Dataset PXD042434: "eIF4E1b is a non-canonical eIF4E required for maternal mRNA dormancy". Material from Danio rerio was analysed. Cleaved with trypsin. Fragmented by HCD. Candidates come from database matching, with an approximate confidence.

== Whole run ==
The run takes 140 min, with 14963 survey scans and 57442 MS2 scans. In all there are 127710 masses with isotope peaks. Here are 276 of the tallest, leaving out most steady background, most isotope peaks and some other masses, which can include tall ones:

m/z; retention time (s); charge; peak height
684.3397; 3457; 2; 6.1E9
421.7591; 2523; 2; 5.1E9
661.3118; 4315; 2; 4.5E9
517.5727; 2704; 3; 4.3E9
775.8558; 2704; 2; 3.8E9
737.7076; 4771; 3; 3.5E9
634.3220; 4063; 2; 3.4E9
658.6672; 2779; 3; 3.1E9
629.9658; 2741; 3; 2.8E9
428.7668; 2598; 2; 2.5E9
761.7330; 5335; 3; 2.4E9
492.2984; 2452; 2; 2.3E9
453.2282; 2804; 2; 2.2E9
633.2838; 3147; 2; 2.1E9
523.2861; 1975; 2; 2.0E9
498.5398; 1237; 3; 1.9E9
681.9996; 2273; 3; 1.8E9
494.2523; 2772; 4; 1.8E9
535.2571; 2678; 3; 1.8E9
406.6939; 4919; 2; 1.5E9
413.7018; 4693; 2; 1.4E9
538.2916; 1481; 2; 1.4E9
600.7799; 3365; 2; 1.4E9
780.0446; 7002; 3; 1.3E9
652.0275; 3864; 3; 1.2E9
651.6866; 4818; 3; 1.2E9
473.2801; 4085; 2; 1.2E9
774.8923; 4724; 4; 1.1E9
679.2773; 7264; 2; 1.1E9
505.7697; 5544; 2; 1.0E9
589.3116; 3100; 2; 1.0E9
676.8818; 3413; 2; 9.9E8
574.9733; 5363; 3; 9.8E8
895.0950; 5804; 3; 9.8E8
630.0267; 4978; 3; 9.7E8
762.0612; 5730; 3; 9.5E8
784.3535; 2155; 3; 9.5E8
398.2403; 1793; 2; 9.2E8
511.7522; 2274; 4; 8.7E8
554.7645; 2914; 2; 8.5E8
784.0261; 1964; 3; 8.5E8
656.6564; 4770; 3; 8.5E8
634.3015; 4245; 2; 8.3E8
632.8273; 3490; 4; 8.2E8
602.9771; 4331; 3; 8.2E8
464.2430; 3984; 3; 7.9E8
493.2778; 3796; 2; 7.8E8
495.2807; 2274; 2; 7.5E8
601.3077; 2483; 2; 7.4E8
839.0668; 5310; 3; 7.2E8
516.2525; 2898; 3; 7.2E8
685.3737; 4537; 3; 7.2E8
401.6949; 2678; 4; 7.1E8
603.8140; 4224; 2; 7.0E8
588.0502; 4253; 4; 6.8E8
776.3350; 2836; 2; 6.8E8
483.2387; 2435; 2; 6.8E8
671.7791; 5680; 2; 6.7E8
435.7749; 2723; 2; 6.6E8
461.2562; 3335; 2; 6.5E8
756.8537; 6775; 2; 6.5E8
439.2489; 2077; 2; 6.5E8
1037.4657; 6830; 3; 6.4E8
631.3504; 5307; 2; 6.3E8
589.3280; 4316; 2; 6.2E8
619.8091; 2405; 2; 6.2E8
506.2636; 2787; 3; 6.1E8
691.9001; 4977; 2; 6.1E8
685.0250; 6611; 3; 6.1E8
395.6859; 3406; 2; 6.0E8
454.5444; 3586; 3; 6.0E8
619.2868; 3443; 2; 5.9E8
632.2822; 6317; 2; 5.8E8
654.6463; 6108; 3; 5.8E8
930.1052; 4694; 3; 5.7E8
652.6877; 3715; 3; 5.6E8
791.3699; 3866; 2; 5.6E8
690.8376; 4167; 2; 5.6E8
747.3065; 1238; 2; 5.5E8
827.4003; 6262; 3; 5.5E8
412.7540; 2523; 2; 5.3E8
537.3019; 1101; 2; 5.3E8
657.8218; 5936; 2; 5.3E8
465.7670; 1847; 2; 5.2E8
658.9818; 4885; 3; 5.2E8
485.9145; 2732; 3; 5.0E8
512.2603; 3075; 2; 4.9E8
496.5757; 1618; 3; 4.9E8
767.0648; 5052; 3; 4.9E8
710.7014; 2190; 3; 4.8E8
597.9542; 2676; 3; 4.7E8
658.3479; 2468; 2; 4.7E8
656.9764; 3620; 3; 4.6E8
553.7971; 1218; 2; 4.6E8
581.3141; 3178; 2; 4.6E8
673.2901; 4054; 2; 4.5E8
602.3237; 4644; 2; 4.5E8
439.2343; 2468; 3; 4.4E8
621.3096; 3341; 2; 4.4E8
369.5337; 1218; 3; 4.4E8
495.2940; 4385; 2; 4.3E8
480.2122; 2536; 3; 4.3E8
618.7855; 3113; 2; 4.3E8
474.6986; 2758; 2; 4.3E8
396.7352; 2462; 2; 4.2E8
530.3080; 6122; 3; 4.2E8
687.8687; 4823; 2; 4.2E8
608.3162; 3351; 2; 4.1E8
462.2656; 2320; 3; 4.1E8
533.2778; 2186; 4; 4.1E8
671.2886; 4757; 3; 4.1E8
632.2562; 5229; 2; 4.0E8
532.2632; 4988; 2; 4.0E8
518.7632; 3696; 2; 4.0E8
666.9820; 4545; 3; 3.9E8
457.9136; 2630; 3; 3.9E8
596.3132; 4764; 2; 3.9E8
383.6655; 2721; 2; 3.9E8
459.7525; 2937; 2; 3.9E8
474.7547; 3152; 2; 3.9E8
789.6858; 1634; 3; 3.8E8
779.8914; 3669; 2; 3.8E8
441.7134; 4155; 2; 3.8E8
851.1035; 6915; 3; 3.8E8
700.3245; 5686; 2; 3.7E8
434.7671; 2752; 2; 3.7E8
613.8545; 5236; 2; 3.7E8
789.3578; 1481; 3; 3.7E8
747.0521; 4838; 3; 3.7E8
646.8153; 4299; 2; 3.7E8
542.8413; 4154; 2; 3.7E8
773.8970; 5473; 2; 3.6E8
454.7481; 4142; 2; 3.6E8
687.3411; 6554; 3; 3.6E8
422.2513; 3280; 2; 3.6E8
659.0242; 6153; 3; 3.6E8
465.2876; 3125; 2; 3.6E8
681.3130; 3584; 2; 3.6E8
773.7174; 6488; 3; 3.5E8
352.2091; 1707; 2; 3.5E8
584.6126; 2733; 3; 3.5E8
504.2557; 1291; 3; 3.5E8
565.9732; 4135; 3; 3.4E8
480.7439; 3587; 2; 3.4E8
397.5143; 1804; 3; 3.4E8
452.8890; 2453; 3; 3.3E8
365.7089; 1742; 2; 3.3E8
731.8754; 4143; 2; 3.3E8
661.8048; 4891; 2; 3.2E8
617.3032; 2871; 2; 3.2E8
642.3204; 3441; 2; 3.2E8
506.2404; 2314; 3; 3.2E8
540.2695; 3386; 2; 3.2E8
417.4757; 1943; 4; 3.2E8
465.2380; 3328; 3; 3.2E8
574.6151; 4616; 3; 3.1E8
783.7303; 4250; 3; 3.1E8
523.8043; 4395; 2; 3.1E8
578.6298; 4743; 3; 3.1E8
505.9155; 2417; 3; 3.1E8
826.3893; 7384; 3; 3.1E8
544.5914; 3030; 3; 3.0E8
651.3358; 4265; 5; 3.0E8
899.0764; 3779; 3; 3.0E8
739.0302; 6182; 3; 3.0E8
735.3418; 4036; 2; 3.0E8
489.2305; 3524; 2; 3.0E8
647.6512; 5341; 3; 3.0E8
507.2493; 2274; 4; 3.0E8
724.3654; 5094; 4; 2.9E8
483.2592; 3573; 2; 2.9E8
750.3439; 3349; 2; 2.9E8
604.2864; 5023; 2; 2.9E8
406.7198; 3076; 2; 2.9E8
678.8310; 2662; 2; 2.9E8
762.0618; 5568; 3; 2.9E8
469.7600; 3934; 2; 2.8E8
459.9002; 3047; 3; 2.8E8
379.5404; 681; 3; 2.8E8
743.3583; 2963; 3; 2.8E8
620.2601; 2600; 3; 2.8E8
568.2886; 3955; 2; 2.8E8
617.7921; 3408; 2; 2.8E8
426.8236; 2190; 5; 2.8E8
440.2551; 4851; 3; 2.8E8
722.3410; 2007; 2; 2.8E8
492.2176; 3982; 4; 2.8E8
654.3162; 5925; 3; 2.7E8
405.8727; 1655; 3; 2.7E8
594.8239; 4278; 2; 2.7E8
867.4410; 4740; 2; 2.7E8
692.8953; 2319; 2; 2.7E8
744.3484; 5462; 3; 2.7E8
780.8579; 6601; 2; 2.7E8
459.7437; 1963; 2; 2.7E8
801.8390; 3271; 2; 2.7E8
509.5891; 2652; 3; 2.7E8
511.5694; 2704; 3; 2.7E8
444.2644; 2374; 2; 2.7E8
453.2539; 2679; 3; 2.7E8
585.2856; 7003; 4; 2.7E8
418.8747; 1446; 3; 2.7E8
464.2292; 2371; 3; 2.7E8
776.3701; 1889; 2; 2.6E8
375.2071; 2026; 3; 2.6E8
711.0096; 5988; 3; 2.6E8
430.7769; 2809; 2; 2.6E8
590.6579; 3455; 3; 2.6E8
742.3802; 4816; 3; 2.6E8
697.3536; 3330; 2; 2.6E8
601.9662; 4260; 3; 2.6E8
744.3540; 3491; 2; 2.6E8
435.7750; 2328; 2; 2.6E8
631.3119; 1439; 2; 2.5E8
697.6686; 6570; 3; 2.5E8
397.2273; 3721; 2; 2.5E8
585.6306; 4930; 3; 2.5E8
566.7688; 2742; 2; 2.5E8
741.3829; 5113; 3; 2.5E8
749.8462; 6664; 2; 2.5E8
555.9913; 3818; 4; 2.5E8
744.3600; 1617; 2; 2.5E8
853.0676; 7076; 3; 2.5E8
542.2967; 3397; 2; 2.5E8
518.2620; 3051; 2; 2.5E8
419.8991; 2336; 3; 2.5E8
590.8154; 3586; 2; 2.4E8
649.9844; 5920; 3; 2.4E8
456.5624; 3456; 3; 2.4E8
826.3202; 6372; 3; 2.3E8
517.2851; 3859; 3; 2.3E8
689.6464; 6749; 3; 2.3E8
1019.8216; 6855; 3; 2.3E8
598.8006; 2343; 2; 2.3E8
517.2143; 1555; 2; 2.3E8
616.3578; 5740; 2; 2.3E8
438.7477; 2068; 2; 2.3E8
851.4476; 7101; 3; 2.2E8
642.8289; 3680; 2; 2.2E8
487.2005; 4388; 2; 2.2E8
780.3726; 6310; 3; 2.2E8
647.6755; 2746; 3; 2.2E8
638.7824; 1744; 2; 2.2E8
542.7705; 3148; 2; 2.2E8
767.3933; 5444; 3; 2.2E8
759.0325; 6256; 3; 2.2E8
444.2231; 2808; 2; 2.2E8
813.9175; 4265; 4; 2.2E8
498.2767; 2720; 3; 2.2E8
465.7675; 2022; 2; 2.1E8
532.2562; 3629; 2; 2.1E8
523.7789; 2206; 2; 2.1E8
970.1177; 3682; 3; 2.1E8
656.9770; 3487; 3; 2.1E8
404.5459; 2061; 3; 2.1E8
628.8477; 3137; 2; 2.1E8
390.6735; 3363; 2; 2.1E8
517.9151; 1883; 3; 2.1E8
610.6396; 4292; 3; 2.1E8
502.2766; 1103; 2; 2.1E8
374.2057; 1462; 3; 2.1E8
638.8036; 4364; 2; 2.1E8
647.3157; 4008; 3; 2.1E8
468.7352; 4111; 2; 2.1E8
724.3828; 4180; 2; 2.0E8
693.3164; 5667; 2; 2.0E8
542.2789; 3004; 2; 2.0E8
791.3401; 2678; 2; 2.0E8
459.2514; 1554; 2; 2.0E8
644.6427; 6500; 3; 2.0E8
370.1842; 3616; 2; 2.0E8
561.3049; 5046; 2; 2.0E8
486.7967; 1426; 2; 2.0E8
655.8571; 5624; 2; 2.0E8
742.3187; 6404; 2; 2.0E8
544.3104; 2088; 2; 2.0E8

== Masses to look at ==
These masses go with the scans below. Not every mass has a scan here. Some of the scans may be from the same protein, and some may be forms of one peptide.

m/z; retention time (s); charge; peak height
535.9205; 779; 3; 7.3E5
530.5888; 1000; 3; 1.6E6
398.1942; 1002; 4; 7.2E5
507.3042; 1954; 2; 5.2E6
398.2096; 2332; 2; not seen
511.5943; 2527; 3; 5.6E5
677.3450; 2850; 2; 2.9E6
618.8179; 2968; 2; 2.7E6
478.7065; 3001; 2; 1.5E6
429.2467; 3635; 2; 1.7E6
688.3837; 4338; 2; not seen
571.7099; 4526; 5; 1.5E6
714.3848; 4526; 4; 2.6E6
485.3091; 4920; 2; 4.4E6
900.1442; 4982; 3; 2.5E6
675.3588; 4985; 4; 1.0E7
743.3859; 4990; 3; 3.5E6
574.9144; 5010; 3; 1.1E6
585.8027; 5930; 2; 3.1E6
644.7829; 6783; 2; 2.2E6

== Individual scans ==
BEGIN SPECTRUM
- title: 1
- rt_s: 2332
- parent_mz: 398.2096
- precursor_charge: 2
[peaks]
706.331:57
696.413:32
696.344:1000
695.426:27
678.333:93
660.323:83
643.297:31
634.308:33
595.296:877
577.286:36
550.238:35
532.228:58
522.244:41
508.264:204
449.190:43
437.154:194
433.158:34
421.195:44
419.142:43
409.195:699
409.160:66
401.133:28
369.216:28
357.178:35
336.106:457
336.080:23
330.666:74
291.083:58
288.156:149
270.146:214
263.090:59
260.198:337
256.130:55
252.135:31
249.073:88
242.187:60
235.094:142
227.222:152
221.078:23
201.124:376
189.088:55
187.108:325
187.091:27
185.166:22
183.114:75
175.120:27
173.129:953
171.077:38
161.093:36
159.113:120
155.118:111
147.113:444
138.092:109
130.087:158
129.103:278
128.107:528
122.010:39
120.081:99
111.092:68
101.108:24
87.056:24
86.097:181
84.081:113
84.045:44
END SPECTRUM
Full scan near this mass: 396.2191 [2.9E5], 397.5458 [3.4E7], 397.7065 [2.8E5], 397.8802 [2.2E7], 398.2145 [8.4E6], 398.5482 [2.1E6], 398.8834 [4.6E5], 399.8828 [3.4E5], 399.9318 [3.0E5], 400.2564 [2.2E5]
Match: VTSVC[+45.9877]LK
How sure: 0.90
From: Si:dkey-46g23.5 (a2m3e, F1QS86)
Matched peaks:
  84.081 Imm-K-NH3
  86.097 Imm-L/I
  101.108 Imm-K
  129.103 y1-H2O
  130.087 y1-NH3
  147.113 y1
  159.113 int SV-CO
  161.093 int TS-CO
  171.077 int TS-H2O
  173.129 a2
  183.114 b2-H2O
  187.108 int SV
  189.088 int TS
  201.124 b2
  221.078 int VC[+45.9877]-CO
  235.094 int C[+45.9877]L-CO
  242.187 y2-H2O
  249.073 int VC[+45.9877]
  260.198 y2
  263.090 int C[+45.9877]L
  270.146 b3-H2O
  288.156 b3
  336.106 int SVC[+45.9877]
  369.216 b4-H2O
  409.195 y3
  437.154 int TSVC[+45.9877]
  449.190 int SVC[+45.9877]L
  508.264 y4
  577.286 y5-H2O
  595.296 y5
  678.333 y6-H2O
  696.344 y6

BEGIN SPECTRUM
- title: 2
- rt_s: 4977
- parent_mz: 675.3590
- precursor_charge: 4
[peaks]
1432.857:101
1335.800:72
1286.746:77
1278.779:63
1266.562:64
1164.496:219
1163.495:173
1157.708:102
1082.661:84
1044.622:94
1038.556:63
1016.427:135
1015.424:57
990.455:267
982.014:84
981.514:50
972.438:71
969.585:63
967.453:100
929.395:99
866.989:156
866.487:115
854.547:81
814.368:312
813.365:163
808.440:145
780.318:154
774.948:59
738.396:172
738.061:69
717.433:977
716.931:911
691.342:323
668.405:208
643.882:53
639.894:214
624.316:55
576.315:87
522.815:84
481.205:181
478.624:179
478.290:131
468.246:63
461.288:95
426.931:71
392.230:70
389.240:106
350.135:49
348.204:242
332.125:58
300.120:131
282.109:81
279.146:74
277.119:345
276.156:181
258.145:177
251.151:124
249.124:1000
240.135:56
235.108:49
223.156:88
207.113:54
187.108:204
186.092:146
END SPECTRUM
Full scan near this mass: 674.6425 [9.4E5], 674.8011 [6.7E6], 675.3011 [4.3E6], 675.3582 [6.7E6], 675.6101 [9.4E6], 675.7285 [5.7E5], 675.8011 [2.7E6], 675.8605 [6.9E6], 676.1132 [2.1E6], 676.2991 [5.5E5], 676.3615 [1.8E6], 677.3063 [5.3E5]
Match: FEPIHIDDPSDPGPVIDRPVIIEK
How sure: 0.99
From: Si:dkey-46g23.5 (a2m3e, F1QS86)
Matched peaks:
  223.156 int IH-CO
  249.124 a2
  251.151 int IH
  258.145 y2-H2O
  276.156 y2
  277.119 b2
  282.109 int DPS-H2O
  300.120 int DPS
  348.204 int PIH
  389.240 y3
  426.931 y11+++
  461.288 int PIHI
  478.290 y13+++
  478.624 y13+++ M+1
  481.205 int HIDD
  576.315 int PIHID
  624.316 b5
  639.894 y11++
  668.405 y12++
  691.342 int PIHIDD
  716.931 y13++
  717.433 y13++ M+1
  738.061 y20+++
  738.396 y20+++ M+1
  854.547 y7
  866.487 y16++
  866.989 y16++ M+1
  967.453 b8
  981.514 y18++
  982.014 y18++ M+1
  1082.661 y9
  1266.562 b11
  1278.779 y11
  1335.800 y12
  1432.857 y13

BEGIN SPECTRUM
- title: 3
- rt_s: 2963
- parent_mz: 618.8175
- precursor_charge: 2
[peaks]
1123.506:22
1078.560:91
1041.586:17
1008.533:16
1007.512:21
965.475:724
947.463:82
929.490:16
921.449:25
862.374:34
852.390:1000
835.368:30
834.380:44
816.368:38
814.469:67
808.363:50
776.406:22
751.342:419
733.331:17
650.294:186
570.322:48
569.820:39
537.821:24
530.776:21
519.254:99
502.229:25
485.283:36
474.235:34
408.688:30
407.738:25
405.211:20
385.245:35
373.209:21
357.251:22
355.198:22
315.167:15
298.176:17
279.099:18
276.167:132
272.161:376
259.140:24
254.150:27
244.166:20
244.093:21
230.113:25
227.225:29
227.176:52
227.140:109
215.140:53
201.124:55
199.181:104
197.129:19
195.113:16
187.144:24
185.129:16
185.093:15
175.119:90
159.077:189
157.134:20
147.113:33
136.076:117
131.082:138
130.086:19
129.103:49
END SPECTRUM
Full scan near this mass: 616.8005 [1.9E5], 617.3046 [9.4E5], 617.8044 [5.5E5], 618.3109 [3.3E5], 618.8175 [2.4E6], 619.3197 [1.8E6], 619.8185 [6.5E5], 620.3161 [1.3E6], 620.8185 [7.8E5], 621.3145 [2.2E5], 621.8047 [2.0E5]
Match: SAILTTMNETR
How sure: 0.99
From: Isocitrate dehydrogenase [NAD] subunit, mitochondrial (idh3g, F1QZA4)
Matched peaks:
  131.082 a2
  157.134 int AI-CO
  159.077 b2
  175.119 y1
  185.129 int AI
  187.144 int LT-CO
  197.129 int LT-H2O
  199.181 int IL-CO
  215.140 int LT
  227.176 int IL
  244.093 int NE
  244.166 a3
  254.150 b3-H2O
  259.140 y2-NH3
  272.161 b3
  276.167 y2
  357.251 a4
  385.245 b4
  405.211 y3
  474.235 y8-H2O++
  502.229 y4-NH3
  519.254 y4
  530.776 y9-H2O++
  650.294 y5
  733.331 y6-H2O
  751.342 y6
  834.380 y7-H2O
  835.368 y7-NH3
  852.390 y7
  947.463 y8-H2O
  965.475 y8
  1078.560 y9

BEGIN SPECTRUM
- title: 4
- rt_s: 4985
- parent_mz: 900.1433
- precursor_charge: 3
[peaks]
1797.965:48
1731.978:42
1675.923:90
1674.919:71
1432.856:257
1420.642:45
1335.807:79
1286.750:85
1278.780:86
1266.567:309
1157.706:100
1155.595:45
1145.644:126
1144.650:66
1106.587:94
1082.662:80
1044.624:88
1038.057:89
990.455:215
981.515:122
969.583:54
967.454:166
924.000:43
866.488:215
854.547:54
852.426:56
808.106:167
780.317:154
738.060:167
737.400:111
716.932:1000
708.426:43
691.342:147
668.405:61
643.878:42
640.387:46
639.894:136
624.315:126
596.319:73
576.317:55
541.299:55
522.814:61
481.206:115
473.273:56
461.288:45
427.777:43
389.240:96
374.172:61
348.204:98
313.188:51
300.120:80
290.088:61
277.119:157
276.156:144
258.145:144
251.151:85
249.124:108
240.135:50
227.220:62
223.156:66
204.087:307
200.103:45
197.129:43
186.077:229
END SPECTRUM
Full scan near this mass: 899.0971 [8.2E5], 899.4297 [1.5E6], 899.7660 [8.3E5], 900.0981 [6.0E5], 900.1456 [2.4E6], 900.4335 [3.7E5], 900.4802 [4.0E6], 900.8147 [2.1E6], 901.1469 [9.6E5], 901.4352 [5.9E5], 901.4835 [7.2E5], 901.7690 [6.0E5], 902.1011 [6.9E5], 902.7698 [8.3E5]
The same neutral mass as scan 2, at another charge and at about the same time. Recurring here: that scan's y11, y11++, y12, y12++, y13, y13++, y16++ and y18++.
Match: FEPIHIDDPSDPGPVIDRPVIIEK
How sure: 0.99
From: Si:dkey-46g23.5 (a2m3e, F1QS86)
Matched peaks:
  197.129 int PV
  223.156 int IH-CO
  249.124 a2
  251.151 int IH
  258.145 y2-H2O
  276.156 y2
  277.119 b2
  300.120 int DPS
  348.204 int PIH
  374.172 b3
  389.240 y3
  427.777 y7++
  461.288 int PIHI
  481.206 int HIDD
  576.317 int PIHID
  596.319 a5
  624.315 b5
  639.894 y11++
  668.405 y12++
  691.342 int PIHIDD
  716.932 y13++
  737.400 b6
  808.106 y22+++
  852.426 b7
  854.547 y7
  866.488 y16++
  924.000 y17++
  967.454 b8
  969.583 y8
  981.515 y18++
  1038.057 y19++
  1082.662 y9
  1106.587 y20++
  1155.595 b21++
  1266.567 b11
  1278.780 y11
  1335.807 y12
  1420.642 b13
  1432.856 y13
  1731.978 y16

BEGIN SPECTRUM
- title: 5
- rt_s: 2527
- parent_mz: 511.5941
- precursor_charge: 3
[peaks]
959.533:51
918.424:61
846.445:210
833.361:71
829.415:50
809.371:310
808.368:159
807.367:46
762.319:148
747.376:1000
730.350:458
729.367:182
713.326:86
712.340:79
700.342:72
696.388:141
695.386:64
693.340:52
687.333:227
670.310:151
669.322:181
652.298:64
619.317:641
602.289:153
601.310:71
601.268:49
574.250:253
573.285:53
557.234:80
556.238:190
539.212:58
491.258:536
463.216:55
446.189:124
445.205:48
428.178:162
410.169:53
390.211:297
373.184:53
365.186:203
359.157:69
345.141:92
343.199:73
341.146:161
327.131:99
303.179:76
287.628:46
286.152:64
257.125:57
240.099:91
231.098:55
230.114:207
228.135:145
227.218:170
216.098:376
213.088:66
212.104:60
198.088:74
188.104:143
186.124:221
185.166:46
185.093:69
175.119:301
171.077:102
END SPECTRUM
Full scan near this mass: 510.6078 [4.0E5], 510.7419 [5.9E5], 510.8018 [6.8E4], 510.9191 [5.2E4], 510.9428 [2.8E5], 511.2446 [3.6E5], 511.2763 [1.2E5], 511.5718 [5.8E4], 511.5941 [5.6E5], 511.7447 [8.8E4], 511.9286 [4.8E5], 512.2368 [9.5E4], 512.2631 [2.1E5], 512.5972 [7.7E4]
Match: NTETQLVQQTSQR
How sure: 0.99
From: Si:dkey-46g23.5 (a2m3e, F1QS86)
Matched peaks:
  175.119 y1
  188.104 a2
  198.088 b2-H2O
  212.104 int TQ-H2O
  213.088 int TE-H2O
  216.098 b2
  228.135 int VQ
  230.114 int TQ
  231.098 int TE
  257.125 int QQ
  286.152 y2-NH3
  303.179 y2
  327.131 b3-H2O
  341.146 int ETQ-H2O
  343.199 int TQL
  345.141 b3
  359.157 int ETQ
  365.186 y6-H2O++
  373.184 y3-NH3
  390.211 y3
  428.178 b4-H2O
  445.205 int QQTS
  446.189 b4
  491.258 y4
  556.238 b5-H2O
  574.250 b5
  601.310 y5-H2O
  602.289 y5-NH3
  619.317 y5
  669.322 b6-H2O
  670.310 b6-NH3
  687.333 b6
  729.367 y6-H2O
  730.350 y6-NH3
  747.376 y6
  829.415 y7-NH3
  846.445 y7
  959.533 y8

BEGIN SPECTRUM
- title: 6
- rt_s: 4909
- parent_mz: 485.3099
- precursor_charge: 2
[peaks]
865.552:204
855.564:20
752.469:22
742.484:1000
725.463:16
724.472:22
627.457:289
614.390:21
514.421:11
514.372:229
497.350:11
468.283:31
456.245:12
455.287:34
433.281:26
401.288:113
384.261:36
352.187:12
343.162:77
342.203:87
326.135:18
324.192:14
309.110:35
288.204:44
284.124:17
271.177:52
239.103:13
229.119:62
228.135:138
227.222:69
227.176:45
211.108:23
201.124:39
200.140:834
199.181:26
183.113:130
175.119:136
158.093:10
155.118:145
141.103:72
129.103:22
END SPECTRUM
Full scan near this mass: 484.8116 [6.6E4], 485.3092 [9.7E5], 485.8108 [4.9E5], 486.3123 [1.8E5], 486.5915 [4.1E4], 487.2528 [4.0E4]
Match: NIDIIIIR
How sure: 0.99
From: Isocitrate dehydrogenase [NAD] subunit, mitochondrial (idh3g, F1QZA4)
Matched peaks:
  158.093 y1-NH3
  175.119 y1
  199.181 int II-CO
  200.140 a2
  201.124 int ID-CO
  211.108 b2-NH3
  227.176 int II
  228.135 b2
  229.119 int ID
  271.177 y2-NH3
  288.204 y2
  326.135 b3-NH3
  342.203 int IDI
  343.162 b3
  384.261 y3-NH3
  401.288 y3
  455.287 int IDII
  456.245 b4
  497.350 y4-NH3
  514.372 y4
  627.457 y5
  724.472 y6-H2O
  725.463 y6-NH3
  742.484 y6
  855.564 y7

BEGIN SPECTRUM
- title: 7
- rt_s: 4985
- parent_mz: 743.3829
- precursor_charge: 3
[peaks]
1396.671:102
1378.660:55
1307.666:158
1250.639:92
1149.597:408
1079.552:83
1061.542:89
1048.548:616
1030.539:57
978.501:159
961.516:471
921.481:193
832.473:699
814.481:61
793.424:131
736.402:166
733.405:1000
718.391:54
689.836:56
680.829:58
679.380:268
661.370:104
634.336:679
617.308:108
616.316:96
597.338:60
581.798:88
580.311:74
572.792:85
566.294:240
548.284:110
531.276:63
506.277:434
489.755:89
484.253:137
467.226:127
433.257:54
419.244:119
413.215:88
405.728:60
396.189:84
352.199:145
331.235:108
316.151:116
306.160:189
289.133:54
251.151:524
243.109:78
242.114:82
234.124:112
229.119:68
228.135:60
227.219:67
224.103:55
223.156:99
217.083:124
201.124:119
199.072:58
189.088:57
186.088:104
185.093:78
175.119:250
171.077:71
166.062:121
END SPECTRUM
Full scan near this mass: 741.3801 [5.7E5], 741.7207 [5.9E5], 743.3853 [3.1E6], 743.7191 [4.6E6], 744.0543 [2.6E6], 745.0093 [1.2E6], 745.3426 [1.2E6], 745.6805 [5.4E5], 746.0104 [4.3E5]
Match: LHTVDIGGQGTTSEVVQSIMR
How sure: 0.99
From: Isocitrate dehydrogenase [NAD] subunit, mitochondrial (idh3g, F1QZA4)
Matched peaks:
  171.077 int TS-H2O
  175.119 y1
  186.088 int GQ
  189.088 int TS
  199.072 int SE-H2O
  201.124 int TV
  217.083 int SE
  223.156 a2
  228.135 int VQ
  229.119 int DI
  243.109 int GGQ
  251.151 b2
  289.133 y2-NH3
  306.160 y2
  316.151 int TVD
  352.199 b3
  419.244 y3
  433.257 b4-H2O
  489.755 b10++
  506.277 y4
  531.276 b11-H2O++
  548.284 b5-H2O
  566.294 b5
  581.798 b12-H2O++
  617.308 y5-NH3
  634.336 y5
  661.370 b6-H2O
  679.380 b6
  689.836 b14-H2O++
  718.391 b7-H2O
  733.405 y6
  736.402 b7
  793.424 b8
  832.473 y7
  921.481 b9
  961.516 y8
  978.501 b10
  1030.539 y9-H2O
  1048.548 y9
  1061.542 b11-H2O
  1079.552 b11
  1149.597 y10
  1250.639 y11
  1307.666 y12
  1378.660 b14-H2O
  1396.671 b14

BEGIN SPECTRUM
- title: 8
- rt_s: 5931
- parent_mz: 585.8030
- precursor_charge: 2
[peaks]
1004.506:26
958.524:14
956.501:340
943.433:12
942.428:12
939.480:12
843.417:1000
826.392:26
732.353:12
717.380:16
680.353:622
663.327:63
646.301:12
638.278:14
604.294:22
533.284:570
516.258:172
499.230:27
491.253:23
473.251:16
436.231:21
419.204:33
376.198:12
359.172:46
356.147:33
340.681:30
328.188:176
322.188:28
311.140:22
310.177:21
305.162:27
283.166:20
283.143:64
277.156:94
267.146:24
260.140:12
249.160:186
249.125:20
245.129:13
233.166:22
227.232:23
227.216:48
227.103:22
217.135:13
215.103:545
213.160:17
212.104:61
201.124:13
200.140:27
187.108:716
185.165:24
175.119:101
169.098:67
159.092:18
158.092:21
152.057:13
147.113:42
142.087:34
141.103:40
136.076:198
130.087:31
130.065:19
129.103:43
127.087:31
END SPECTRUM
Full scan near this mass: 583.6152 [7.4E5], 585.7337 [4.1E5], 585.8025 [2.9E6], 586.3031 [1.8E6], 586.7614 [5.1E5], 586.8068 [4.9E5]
Match: DVIYFPNFR
How sure: 0.99
From: Si:dkey-46g23.5 (a2m3e, F1QS86)
Matched peaks:
  136.076 Imm-Y
  158.092 y1-NH3
  175.119 y1
  185.165 int VI-CO
  187.108 a2
  212.104 int PN
  213.160 int VI
  215.103 b2
  217.135 int FP-CO
  245.129 int FP
  249.160 int IY-CO
  267.146 y4++
  277.156 int IY
  283.143 int YF-CO
  305.162 y2-NH3
  310.177 b3-H2O
  311.140 int YF
  322.188 y2
  328.188 b3
  340.681 y5++
  359.172 int FPN
  419.204 y3-NH3
  436.231 y3
  491.253 b4
  516.258 y4-NH3
  533.284 y4
  663.327 y5-NH3
  680.353 y5
  826.392 y6-NH3
  843.417 y6
  939.480 y7-NH3
  956.501 y7

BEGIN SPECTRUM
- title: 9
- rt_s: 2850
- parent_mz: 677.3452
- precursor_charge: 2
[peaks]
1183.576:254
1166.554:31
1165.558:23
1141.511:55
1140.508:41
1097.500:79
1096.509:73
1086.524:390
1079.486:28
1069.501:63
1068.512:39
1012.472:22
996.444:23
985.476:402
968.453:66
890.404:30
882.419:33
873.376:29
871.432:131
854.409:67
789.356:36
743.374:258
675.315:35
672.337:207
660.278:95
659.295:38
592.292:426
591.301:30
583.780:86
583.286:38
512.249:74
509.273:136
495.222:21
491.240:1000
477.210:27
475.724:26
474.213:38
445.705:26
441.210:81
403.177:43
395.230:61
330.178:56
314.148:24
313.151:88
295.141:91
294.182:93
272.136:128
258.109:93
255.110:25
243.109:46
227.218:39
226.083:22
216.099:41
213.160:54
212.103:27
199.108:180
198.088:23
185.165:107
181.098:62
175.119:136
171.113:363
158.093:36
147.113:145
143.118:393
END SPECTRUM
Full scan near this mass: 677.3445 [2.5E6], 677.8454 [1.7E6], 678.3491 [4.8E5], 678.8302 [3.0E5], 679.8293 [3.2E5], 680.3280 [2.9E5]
Match: AVPTNQAYNTFK
How sure: 0.99
From: Si:dkey-46g23.5 (a2m3e, F1QS86)
Matched peaks:
  143.118 a2
  147.113 y1
  171.113 b2
  181.098 int PT-H2O
  198.088 int TN-H2O
  199.108 int PT
  216.099 int TN
  243.109 int NQ
  294.182 y2
  295.141 int PTN-H2O
  313.151 int PTN
  314.148 int NQA
  395.230 y3
  441.210 int PTNQ
  477.210 int NQAY
  509.273 y4
  512.249 int PTNQA
  583.286 y10-H2O++
  583.780 y10-NH3++
  592.292 y10++
  672.337 y5
  675.315 int PTNQAY
  743.374 y6
  854.409 y7-NH3
  871.432 y7
  968.453 y8-NH3
  985.476 y8
  1068.512 y9-H2O
  1069.501 y9-NH3
  1086.524 y9
  1165.558 y10-H2O
  1166.554 y10-NH3
  1183.576 y10

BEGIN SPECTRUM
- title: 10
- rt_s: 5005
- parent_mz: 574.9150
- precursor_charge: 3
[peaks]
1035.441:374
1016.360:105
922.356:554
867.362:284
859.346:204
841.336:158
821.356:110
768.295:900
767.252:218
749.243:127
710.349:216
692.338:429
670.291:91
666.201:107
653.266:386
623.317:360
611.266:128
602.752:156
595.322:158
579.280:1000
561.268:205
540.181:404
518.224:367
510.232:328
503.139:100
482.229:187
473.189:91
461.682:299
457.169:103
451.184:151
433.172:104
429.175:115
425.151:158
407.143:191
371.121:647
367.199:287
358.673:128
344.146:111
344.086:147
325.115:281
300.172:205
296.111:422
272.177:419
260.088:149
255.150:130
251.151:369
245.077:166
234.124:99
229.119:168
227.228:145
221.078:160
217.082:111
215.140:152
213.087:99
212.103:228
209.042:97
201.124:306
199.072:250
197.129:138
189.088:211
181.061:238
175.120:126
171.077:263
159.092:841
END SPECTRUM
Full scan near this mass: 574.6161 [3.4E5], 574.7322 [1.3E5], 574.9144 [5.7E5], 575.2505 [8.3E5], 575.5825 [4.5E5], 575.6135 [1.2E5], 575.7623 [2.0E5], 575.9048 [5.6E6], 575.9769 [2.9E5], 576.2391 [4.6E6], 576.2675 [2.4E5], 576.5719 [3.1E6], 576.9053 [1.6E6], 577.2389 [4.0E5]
Match: not identified

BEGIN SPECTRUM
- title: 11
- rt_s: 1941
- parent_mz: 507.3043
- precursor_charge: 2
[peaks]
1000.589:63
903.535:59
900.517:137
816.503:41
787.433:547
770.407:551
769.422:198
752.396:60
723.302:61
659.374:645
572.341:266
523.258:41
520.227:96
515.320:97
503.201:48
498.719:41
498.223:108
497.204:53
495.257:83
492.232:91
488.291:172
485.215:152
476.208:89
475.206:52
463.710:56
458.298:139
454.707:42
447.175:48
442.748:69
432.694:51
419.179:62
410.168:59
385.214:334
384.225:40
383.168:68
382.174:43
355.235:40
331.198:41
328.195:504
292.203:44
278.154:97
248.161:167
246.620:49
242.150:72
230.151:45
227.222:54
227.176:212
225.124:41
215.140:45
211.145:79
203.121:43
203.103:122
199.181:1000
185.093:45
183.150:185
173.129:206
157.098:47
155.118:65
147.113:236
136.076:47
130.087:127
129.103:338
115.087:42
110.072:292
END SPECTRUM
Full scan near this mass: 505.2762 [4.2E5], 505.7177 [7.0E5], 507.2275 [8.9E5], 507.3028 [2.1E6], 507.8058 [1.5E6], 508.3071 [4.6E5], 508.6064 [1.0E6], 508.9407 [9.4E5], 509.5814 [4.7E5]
Match: IIQSGGPLTK
How sure: 0.99
From: Isocitrate dehydrogenase [NAD] subunit, mitochondrial (idh3g, F1QZA4)
Matched peaks:
  129.103 y1-H2O
  130.087 y1-NH3
  147.113 y1
  183.150 int PL-CO
  199.181 a2
  211.145 int PL
  215.140 int LT
  227.176 b2
  230.151 y2-H2O
  242.150 int IQ
  248.161 y2
  355.235 b3
  385.214 y8-H2O++
  458.298 y4
  515.320 y5
  572.341 y6
  659.374 y7
  769.422 y8-H2O
  770.407 y8-NH3
  787.433 y8
  900.517 y9

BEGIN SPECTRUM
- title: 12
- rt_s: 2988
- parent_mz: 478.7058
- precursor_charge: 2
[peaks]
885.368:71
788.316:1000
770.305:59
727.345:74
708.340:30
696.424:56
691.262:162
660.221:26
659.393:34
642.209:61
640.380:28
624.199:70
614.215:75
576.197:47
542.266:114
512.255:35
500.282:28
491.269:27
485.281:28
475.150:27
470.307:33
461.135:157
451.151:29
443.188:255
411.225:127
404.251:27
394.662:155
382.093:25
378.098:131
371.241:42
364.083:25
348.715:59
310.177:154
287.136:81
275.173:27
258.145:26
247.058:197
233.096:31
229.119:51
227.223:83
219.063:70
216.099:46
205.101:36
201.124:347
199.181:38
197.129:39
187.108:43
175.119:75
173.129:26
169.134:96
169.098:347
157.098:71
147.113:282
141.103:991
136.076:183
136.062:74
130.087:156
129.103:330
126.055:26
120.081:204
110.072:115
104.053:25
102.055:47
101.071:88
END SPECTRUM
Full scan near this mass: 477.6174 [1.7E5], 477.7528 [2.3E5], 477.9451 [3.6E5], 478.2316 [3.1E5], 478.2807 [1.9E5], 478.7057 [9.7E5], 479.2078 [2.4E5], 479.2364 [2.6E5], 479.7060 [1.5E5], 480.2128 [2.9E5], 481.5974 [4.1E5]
Match: APPC[+45.9877]MTYK
How sure: 0.90
From: Si:dkey-46g23.5 (a2m3e, F1QS86)
Matched peaks:
  104.053 Imm-M
  129.103 y1-H2O
  130.087 y1-NH3
  136.076 Imm-Y
  141.103 a2
  147.113 y1
  169.098 b2
  205.101 int MT-CO
  219.063 int PC[+45.9877]-CO
  233.096 int MT
  247.058 int PC[+45.9877]
  310.177 y2
  364.083 int C[+45.9877]MT-H2O
  378.098 int PC[+45.9877]M
  382.093 int C[+45.9877]MT
  394.662 y6++
  411.225 y3
  443.188 y7++
  475.150 int PPC[+45.9877]M
  542.266 y4
  576.197 int PPC[+45.9877]MT
  642.209 int PC[+45.9877]MTY
  691.262 y5
  770.305 y6-H2O
  788.316 y6
  885.368 y7

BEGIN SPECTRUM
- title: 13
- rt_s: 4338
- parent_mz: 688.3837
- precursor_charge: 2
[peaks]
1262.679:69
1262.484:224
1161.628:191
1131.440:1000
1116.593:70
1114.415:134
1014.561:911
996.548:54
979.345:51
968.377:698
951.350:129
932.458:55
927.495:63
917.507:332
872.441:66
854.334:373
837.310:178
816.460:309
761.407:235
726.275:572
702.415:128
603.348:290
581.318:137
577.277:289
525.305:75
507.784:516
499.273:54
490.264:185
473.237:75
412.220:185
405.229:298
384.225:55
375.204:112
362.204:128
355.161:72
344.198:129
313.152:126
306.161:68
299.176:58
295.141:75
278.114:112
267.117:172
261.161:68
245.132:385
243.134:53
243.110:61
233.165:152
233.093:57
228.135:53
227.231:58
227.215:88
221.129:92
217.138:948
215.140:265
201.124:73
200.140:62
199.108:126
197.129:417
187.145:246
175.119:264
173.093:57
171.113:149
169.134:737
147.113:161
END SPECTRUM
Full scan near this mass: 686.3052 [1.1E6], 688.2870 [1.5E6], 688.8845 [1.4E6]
Match: ITFPTNVIQGSAK
How sure: 0.99
From: Si:dkey-46g23.5 (a2m3e, F1QS86)
Matched peaks:
  147.113 y1
  187.145 a2
  197.129 b2-H2O
  200.140 y2-H2O
  201.124 y2-NH3
  215.140 b2
  295.141 int PTN-H2O
  313.152 int PTN
  344.198 b3-H2O
  362.204 b3
  412.220 int PTNV
  473.237 y5-NH3
  490.264 y5
  499.273 y10-NH3++
  507.784 y10++
  525.305 int PTNVI
  581.318 y11++
  603.348 y6
  702.415 y7
  816.460 y8
  917.507 y9
  996.548 b9-H2O
  1014.561 b9
  1161.628 y11
  1262.679 y12

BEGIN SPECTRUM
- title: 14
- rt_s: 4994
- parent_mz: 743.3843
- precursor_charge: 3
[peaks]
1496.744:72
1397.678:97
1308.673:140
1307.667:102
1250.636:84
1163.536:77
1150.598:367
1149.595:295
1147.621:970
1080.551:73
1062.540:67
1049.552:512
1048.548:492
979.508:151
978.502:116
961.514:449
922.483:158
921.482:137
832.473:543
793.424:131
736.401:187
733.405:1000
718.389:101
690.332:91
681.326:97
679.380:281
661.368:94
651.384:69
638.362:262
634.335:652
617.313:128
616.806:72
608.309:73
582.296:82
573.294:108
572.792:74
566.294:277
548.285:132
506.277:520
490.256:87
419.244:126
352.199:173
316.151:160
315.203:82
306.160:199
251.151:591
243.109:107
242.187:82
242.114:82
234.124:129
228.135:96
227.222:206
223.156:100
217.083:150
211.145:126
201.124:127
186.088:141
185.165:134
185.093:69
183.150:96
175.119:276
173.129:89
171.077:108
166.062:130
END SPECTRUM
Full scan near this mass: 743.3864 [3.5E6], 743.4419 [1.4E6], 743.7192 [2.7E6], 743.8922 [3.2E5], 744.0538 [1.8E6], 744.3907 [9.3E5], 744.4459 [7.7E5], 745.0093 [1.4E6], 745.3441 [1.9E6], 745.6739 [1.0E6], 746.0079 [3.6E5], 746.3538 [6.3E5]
Same precursor as scan 7 and at about the same time. The peaks in common include scan 7's y5, y6, y7, y8, y9, y10, y11 and y12.
Match: LHTVDIGGQGTTSEVVQSIMR
How sure: 0.99
From: Isocitrate dehydrogenase [NAD] subunit, mitochondrial (idh3g, F1QZA4)
Matched peaks:
  173.129 int TV-CO
  175.119 y1
  186.088 int GQ
  201.124 int TV
  217.083 int SE
  223.156 a2
  228.135 int VQ
  243.109 int GGQ
  251.151 b2
  306.160 y2
  316.151 int TVD
  352.199 b3
  419.244 y3
  506.277 y4
  548.285 b5-H2O
  566.294 b5
  582.296 b12-NH3++
  617.313 y5-NH3
  634.335 y5
  651.384 a6
  661.368 b6-H2O
  679.380 b6
  690.332 b14-NH3++
  718.389 b7-H2O
  733.405 y6
  736.401 b7
  793.424 b8
  832.473 y7
  921.482 b9
  922.483 b9 M+1
  961.514 y8
  978.502 b10
  1048.548 y9
  1049.552 y9 M+1
  1149.595 y10
  1150.598 y10 M+1
  1250.636 y11
  1307.667 y12
  1308.673 y12 M+1

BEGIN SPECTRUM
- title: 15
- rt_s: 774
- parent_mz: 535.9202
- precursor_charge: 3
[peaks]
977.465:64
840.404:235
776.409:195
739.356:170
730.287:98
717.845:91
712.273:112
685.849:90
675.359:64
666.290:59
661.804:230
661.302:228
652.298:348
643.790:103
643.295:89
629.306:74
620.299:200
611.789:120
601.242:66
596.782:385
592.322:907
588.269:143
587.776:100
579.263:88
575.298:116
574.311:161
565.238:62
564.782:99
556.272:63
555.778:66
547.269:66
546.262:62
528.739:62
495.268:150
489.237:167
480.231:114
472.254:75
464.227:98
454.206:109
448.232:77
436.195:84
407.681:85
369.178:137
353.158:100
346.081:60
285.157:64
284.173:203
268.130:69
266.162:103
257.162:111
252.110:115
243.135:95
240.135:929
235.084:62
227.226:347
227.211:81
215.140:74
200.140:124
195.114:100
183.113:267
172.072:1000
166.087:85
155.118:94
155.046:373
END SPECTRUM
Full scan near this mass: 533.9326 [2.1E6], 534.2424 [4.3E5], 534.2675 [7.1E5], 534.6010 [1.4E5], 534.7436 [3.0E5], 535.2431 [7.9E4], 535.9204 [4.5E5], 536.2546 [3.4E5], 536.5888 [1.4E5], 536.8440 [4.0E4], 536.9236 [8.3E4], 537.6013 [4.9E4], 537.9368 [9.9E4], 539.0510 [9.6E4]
Match: GNIETNHTM[+15.9949]PPNHK
How sure: 0.99
From: Isocitrate dehydrogenase [NAD] subunit, mitochondrial (idh3g, F1QZA4)
Matched peaks:
  155.046 b2-NH3
  172.072 b2
  195.114 int PP
  215.140 int IE-CO
  243.135 int IE
  252.110 int NH
  257.162 a3
  266.162 y2-H2O
  268.130 b3-NH3
  284.173 y2
  285.157 b3
  353.158 int TNH
  454.206 int TNHT
  480.231 y8-H2O++
  489.237 y8++
  495.268 y4
  546.262 y9++
  564.782 y10-CH4SO++
  575.298 y5-NH3
  587.776 y10-H2O++
  588.269 y10-NH3++
  592.322 y5
  596.782 y10++
  629.306 y11-CH4SO++
  652.298 y11-H2O++
  661.302 y11++
  661.804 y11++ M+1
  675.359 y6-CH4SO
  685.849 y12-CH4SO++
  717.845 y12++
  739.356 y6
  776.409 y7-CH4SO
  840.404 y7
  977.465 y8

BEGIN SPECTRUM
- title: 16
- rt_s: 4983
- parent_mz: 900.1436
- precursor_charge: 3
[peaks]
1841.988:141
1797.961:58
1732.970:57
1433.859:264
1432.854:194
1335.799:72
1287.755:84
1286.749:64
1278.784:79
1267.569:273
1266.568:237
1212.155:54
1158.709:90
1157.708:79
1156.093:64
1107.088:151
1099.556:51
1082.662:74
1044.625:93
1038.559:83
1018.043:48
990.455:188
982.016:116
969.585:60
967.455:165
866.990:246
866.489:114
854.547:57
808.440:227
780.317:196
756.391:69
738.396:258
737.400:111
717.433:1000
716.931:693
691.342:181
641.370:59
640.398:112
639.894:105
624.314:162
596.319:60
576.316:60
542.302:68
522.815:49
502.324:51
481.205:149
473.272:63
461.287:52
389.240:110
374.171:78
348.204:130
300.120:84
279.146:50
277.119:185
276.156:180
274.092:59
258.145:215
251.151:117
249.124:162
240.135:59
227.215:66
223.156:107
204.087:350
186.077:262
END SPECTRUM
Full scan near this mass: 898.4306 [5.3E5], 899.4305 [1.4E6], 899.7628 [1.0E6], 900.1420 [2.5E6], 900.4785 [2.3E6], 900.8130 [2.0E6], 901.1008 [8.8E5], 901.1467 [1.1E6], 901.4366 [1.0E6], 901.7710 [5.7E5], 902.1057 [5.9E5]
The same precursor as scan 4 and at about the same time. Recurring here: that scan's y7, y9, y11, y11++, y12, y13, y13++ and y16++.
Match: FEPIHIDDPSDPGPVIDRPVIIEK
How sure: 0.99
From: Si:dkey-46g23.5 (a2m3e, F1QS86)
Matched peaks:
  249.124 a2
  258.145 y2-H2O
  276.156 y2
  277.119 b2
  300.120 int DPS
  348.204 int PIH
  374.171 b3
  389.240 y3
  461.287 int PIHI
  481.205 int HIDD
  502.324 y4
  576.316 int PIHID
  596.319 a5
  624.314 b5
  639.894 y11++
  640.398 y11++ M+1
  691.342 int PIHIDD
  716.931 y13++
  717.433 y13++ M+1
  737.400 b6
  854.547 y7
  866.489 y16++
  967.455 b8
  1082.662 y9
  1266.568 b11
  1267.569 b11 M+1
  1278.784 y11
  1335.799 y12
  1432.854 y13
  1433.859 y13 M+1

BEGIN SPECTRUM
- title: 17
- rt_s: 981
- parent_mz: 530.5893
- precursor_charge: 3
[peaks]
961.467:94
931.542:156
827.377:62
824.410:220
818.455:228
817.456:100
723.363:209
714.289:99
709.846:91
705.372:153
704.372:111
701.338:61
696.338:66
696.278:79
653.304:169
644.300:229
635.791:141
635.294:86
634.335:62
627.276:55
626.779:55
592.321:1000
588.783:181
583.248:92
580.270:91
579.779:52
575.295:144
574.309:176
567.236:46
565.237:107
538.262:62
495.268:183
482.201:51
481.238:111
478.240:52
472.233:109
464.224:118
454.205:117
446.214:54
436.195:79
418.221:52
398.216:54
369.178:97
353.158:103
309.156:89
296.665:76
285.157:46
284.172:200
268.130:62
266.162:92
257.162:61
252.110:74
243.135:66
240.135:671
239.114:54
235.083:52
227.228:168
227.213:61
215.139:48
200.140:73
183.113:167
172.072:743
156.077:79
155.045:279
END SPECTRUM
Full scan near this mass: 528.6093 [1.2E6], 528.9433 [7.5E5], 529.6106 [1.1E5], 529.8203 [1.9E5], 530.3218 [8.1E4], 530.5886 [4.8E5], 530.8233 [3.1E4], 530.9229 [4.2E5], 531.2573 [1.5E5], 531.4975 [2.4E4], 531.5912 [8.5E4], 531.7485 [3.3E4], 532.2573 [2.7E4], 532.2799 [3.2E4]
Compared with scan 15, this peptide measures about 15.99 Da lighter. Shared peaks include that scan's b2, b3, y2, y4 and y5. Shifted by that mass, divided by the ion's charge: scan 15's y6 to 723.363, y7 to 824.410, y8 to 961.467, y8++ to 481.238, y9++ to 538.262.
Match: GNIETNHTMPPNHK
How sure: 0.99
From: Isocitrate dehydrogenase [NAD] subunit, mitochondrial (idh3g, F1QZA4)
Matched peaks:
  155.045 b2-NH3
  172.072 b2
  215.139 int IE-CO
  239.114 int HT
  243.135 int IE
  252.110 int NH
  257.162 a3
  266.162 y2-H2O
  268.130 b3-NH3
  284.172 y2
  285.157 b3
  296.665 y5++
  309.156 int PPN
  353.158 int TNH
  398.216 y3
  446.214 int PPNH
  454.205 int TNHT
  472.233 y8-H2O++
  478.240 y4-NH3
  481.238 y8++
  482.201 int ETNH
  495.268 y4
  538.262 y9++
  575.295 y5-NH3
  579.779 y10-H2O++
  580.270 y10-NH3++
  588.783 y10++
  592.321 y5
  644.300 y11-H2O++
  653.304 y11++
  701.338 y12-NH3++
  709.846 y12++
  723.363 y6
  824.410 y7
  961.467 y8

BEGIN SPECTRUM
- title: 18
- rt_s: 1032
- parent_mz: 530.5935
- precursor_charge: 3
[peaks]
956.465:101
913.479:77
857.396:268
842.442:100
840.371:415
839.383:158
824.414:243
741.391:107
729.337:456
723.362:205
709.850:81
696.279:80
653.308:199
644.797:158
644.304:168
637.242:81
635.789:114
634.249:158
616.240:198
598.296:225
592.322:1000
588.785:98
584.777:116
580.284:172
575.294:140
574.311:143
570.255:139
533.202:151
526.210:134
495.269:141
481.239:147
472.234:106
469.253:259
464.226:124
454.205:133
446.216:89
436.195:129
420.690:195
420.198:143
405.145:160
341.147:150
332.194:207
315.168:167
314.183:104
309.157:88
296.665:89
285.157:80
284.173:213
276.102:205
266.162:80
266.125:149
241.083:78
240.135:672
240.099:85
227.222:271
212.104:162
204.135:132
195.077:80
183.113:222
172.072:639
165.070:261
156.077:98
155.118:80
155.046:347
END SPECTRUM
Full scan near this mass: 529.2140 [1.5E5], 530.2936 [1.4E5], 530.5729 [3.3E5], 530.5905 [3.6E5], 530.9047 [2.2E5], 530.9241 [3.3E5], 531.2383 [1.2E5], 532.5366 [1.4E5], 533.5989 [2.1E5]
Same precursor as scan 17. Shared peaks include that scan's y5, y5++, y6, y7, y8++, y10++, y11++ and y12++.
Match: GNIETNHTMPPNHK
How sure: 0.90
From: Isocitrate dehydrogenase [NAD] subunit, mitochondrial (idh3g, F1QZA4)
Matched peaks:
  155.046 b2-NH3
  172.072 b2
  266.162 y2-H2O
  284.173 y2
  285.157 b3
  296.665 y5++
  309.157 int PPN
  446.216 int PPNH
  454.205 int TNHT
  472.234 y8-H2O++
  481.239 y8++
  495.269 y4
  575.294 y5-NH3
  588.785 y10++
  592.322 y5
  644.304 y11-H2O++
  644.797 b12-H2O++
  653.308 y11++
  709.850 y12++
  723.362 y6
  824.414 y7

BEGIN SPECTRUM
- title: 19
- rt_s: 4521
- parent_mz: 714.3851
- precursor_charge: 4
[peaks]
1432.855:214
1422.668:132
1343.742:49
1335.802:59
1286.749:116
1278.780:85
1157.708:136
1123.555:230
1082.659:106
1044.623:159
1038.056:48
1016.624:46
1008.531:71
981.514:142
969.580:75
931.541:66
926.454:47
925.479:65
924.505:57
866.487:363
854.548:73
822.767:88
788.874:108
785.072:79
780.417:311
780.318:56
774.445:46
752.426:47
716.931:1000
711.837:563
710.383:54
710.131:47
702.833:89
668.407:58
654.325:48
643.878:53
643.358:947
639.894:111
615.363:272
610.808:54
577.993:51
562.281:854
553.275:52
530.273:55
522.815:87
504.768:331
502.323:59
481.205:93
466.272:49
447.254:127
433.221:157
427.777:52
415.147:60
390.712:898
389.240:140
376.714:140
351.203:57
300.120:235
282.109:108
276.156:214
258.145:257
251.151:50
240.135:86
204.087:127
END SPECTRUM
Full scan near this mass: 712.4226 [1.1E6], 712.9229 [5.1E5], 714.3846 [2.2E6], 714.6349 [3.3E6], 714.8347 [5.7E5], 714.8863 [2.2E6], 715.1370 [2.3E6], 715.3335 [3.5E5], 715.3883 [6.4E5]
Compared with scan 16, the neutral mass is about 156.10 Da heavier. The peaks in common include that scan's y7, y9, y11, y11++, y12, y13, y13++ and y16++. Shifted by that mass: that scan's b2 to 433.221 (b3 here), b3 to 530.273 (b4 here), b5 to 780.417 (b6 here), b8 to 1123.555 (b9 here), b11 to 1422.668 (b12 here).
Match: RFEPIHIDDPSDPGPVIDRPVIIEK
How sure: 0.99
From: Si:dkey-46g23.5 (a2m3e, F1QS86)
Matched peaks:
  251.151 int IH
  258.145 y2-H2O
  276.156 y2
  282.109 int DPS-H2O
  300.120 int DPS
  351.203 int PGPV
  389.240 y3
  390.712 b6++
  415.147 int DDPS
  427.777 y7++
  433.221 b3
  447.254 b7++
  481.205 int HIDD
  502.323 y4
  504.768 b8++
  530.273 b4
  553.275 b9-H2O++
  562.281 b9++
  577.993 y16+++
  610.808 b10++
  615.363 a5
  639.894 y11++
  643.358 b5
  654.325 b11++
  668.407 y12++
  702.833 b12-H2O++
  710.131 precursor-NH3++++
  710.383 precursor-NH3++++ M+1
  711.837 b12++
  716.931 y13++
  752.426 a6
  774.445 y14++
  780.417 b6
  785.072 b21+++
  788.874 b14++
  822.767 b22+++
  854.548 y7
  866.487 y16++
  969.580 y8
  981.514 y18++
  1008.531 b8
  1038.056 y19++
  1082.659 y9
  1123.555 b9
  1278.780 y11
  1335.802 y12
  1422.668 b12
  1432.855 y13

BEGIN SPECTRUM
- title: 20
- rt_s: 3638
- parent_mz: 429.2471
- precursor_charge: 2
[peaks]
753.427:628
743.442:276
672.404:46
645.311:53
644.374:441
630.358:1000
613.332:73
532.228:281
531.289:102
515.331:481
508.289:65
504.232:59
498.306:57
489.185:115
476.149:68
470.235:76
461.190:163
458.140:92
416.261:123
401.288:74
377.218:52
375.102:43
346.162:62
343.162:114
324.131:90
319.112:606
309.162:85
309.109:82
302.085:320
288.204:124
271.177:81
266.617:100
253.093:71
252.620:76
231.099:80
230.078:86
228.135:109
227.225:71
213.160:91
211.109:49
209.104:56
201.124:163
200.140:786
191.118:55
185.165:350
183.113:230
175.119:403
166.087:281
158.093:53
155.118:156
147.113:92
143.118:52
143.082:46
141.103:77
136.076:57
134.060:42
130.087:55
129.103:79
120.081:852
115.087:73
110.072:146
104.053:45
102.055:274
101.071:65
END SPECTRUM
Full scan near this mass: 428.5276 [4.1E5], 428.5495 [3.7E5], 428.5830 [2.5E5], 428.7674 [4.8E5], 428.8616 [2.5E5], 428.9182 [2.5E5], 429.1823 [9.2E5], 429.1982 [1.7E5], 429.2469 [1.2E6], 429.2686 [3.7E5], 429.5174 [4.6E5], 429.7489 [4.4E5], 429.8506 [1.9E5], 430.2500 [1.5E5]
Match: NLDNLLR
How sure: 0.98
From: Si:dkey-46g23.5 (a2m3e, F1QS86)
Matched peaks:
  158.093 y1-NH3
  175.119 y1
  200.140 a2
  211.109 b2-NH3
  228.135 b2
  271.177 y2-NH3
  288.204 y2
  343.162 b3
  401.288 y3
  498.306 y4-NH3
  515.331 y4
  613.332 y5-NH3
  630.358 y5
  743.442 y6

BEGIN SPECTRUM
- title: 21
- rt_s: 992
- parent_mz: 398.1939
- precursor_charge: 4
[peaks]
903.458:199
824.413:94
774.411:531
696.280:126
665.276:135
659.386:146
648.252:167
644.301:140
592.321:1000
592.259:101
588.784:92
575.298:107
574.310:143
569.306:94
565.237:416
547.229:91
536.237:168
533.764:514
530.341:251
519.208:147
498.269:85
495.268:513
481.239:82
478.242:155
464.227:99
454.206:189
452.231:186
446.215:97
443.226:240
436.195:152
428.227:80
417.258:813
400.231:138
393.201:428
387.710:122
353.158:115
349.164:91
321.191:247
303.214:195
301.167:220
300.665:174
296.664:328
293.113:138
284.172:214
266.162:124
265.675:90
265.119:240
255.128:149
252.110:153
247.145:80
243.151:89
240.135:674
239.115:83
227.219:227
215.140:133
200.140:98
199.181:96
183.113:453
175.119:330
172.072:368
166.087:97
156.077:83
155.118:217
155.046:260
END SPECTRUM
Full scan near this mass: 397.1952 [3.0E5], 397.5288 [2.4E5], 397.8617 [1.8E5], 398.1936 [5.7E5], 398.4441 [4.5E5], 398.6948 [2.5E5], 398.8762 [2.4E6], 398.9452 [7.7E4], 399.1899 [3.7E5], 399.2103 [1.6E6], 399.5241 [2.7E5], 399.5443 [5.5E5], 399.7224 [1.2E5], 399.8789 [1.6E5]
Same neutral mass as scan 17, at another charge and at about the same time. The peaks in common include that scan's b2, y2, y4, y5, y5++, y7, y8++ and y10++.
Match: GNIETNHTMPPNHK
How sure: 0.99
From: Isocitrate dehydrogenase [NAD] subunit, mitochondrial (idh3g, F1QZA4)
Matched peaks:
  155.046 b2-NH3
  172.072 b2
  266.162 y2-H2O
  284.172 y2
  296.664 y5++
  349.164 int PNH
  353.158 int TNH
  446.215 int PPNH
  454.206 int TNHT
  478.242 y4-NH3
  481.239 y8++
  495.268 y4
  575.298 y5-NH3
  588.784 y10++
  592.321 y5
  644.301 y11-H2O++
  824.413 y7
Apparently also in the isolation window: KYEDEINKR, charge 3, m/z 398.88; its peaks: y1 175.119, y2 303.214, y3 417.258, y4 530.341, b4 536.237, y5 659.386, b5 665.276, y6 774.411, y7 903.458

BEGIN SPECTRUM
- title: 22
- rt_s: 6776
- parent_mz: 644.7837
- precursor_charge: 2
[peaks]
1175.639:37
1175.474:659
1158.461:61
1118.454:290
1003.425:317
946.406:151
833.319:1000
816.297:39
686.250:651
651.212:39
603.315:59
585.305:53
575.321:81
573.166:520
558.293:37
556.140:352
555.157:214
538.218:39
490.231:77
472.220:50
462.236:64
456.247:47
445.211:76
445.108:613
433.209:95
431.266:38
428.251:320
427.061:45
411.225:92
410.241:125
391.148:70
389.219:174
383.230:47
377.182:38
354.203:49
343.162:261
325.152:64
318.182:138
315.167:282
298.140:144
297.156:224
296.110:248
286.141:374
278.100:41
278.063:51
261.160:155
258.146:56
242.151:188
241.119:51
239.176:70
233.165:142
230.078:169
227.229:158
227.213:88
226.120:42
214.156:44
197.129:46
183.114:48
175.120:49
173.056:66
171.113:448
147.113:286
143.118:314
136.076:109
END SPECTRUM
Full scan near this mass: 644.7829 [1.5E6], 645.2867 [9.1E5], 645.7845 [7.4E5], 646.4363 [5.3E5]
Match: LGDGLFLQC[+45.9877]C[+45.9877]K
How sure: 0.90
From: Isocitrate dehydrogenase [NAD] subunit, mitochondrial (idh3g, F1QZA4)
Matched peaks:
  143.118 a2
  147.113 y1
  171.113 b2
  173.056 int GD
  214.156 int LQ-CO
  230.078 int GDG
  233.165 int LF-CO
  242.151 int LQ
  258.146 a3
  261.160 int LF
  278.063 int QC[+45.9877]
  278.100 y2-H2O
  286.141 b3
  296.110 y2
  315.167 a4
  318.182 int GLF
  325.152 b4-H2O
  343.162 b4
  389.219 int FLQ
  391.148 int LQC[+45.9877]
  427.061 int QC[+45.9877]C[+45.9877]
  428.251 a5
  431.266 int GLFL
  433.209 int DGLF
  445.108 y3
  456.247 b5
  538.218 int FLQC[+45.9877]
  555.157 y4-H2O
  556.140 y4-NH3
  573.166 y4
  575.321 a6
  585.305 b6-H2O
  603.315 b6
  686.250 y5
  816.297 y6-NH3
  833.319 y6
  946.406 y7
  1003.425 y8
  1118.454 y9
  1175.474 y10

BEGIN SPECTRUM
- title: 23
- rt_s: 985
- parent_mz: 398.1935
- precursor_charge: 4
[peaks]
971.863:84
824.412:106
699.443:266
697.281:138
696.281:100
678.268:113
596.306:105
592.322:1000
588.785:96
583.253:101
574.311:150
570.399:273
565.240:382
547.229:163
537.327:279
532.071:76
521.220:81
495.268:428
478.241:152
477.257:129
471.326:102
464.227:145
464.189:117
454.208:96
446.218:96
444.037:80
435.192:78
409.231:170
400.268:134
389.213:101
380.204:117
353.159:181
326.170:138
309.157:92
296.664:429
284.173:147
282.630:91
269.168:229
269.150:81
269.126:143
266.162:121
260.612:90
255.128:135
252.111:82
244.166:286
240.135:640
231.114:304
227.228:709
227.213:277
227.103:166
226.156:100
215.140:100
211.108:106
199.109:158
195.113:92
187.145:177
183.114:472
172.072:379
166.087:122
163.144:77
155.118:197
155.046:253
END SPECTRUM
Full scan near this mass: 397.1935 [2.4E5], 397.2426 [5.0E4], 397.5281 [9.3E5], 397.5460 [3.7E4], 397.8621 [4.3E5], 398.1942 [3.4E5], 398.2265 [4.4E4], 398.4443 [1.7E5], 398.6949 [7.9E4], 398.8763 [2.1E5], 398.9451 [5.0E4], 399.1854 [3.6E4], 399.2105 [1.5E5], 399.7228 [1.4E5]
The same neutral mass as scan 17, at another charge and at about the same time. Shared peaks include scan 17's b2, y2, y4, y5, y5++, y7 and y10++.
Match: GNIETNHTMPPNHK
How sure: 0.90
From: Isocitrate dehydrogenase [NAD] subunit, mitochondrial (idh3g, F1QZA4)
Matched peaks:
  155.046 b2-NH3
  172.072 b2
  266.162 y2-H2O
  284.173 y2
  296.664 y5++
  309.157 int PPN
  353.159 int TNH
  380.204 y3-H2O
  446.218 int PPNH
  454.208 int TNHT
  477.257 y4-H2O
  478.241 y4-NH3
  495.268 y4
  588.785 y10++
  592.322 y5
  824.412 y7

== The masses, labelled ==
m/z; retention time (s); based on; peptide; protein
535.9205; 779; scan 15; GNIETNHTM[+15.9949]PPNHK; idh3g
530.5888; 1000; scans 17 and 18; GNIETNHTMPPNHK; idh3g
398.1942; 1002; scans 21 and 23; GNIETNHTMPPNHK; idh3g
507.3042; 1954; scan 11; IIQSGGPLTK; idh3g
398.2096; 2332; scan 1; VTSVC[+45.9877]LK; a2m3e
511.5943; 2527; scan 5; NTETQLVQQTSQR; a2m3e
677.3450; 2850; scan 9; AVPTNQAYNTFK; a2m3e
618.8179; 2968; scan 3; SAILTTMNETR; idh3g
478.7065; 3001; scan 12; APPC[+45.9877]MTYK; a2m3e
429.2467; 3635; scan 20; NLDNLLR; a2m3e
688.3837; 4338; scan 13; ITFPTNVIQGSAK; a2m3e
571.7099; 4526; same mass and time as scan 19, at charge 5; RFEPIHIDDPSDPGPVIDRPVIIEK; a2m3e
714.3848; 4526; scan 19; RFEPIHIDDPSDPGPVIDRPVIIEK; a2m3e
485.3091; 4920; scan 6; NIDIIIIR; idh3g
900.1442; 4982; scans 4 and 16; FEPIHIDDPSDPGPVIDRPVIIEK; a2m3e
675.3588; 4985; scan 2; FEPIHIDDPSDPGPVIDRPVIIEK; a2m3e
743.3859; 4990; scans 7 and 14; LHTVDIGGQGTTSEVVQSIMR; idh3g
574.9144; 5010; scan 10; not assigned; -
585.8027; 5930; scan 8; DVIYFPNFR; a2m3e
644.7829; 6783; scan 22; LGDGLFLQC[+45.9877]C[+45.9877]K; idh3g

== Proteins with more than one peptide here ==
- Scans 1, 2, 4, 5, 8, 9, 12, 13, 16, 19 and 20: 9 peptides of Si:dkey-46g23.5 (a2m3e, F1QS86). These scans cover residues 25-49, 111-123, 321-327, 693-704, 718-734, 969-981 and 997-1003 of its 1482 residues.
- Scans 3, 6, 7, 11, 14, 15, 17, 18, 21, 22 and 23: 6 peptides of Isocitrate dehydrogenase [NAD] subunit, mitochondrial (idh3g, F1QZA4). These scans cover residues 114-127, 158-165, 225-235 and 348-389 of its 391 residues.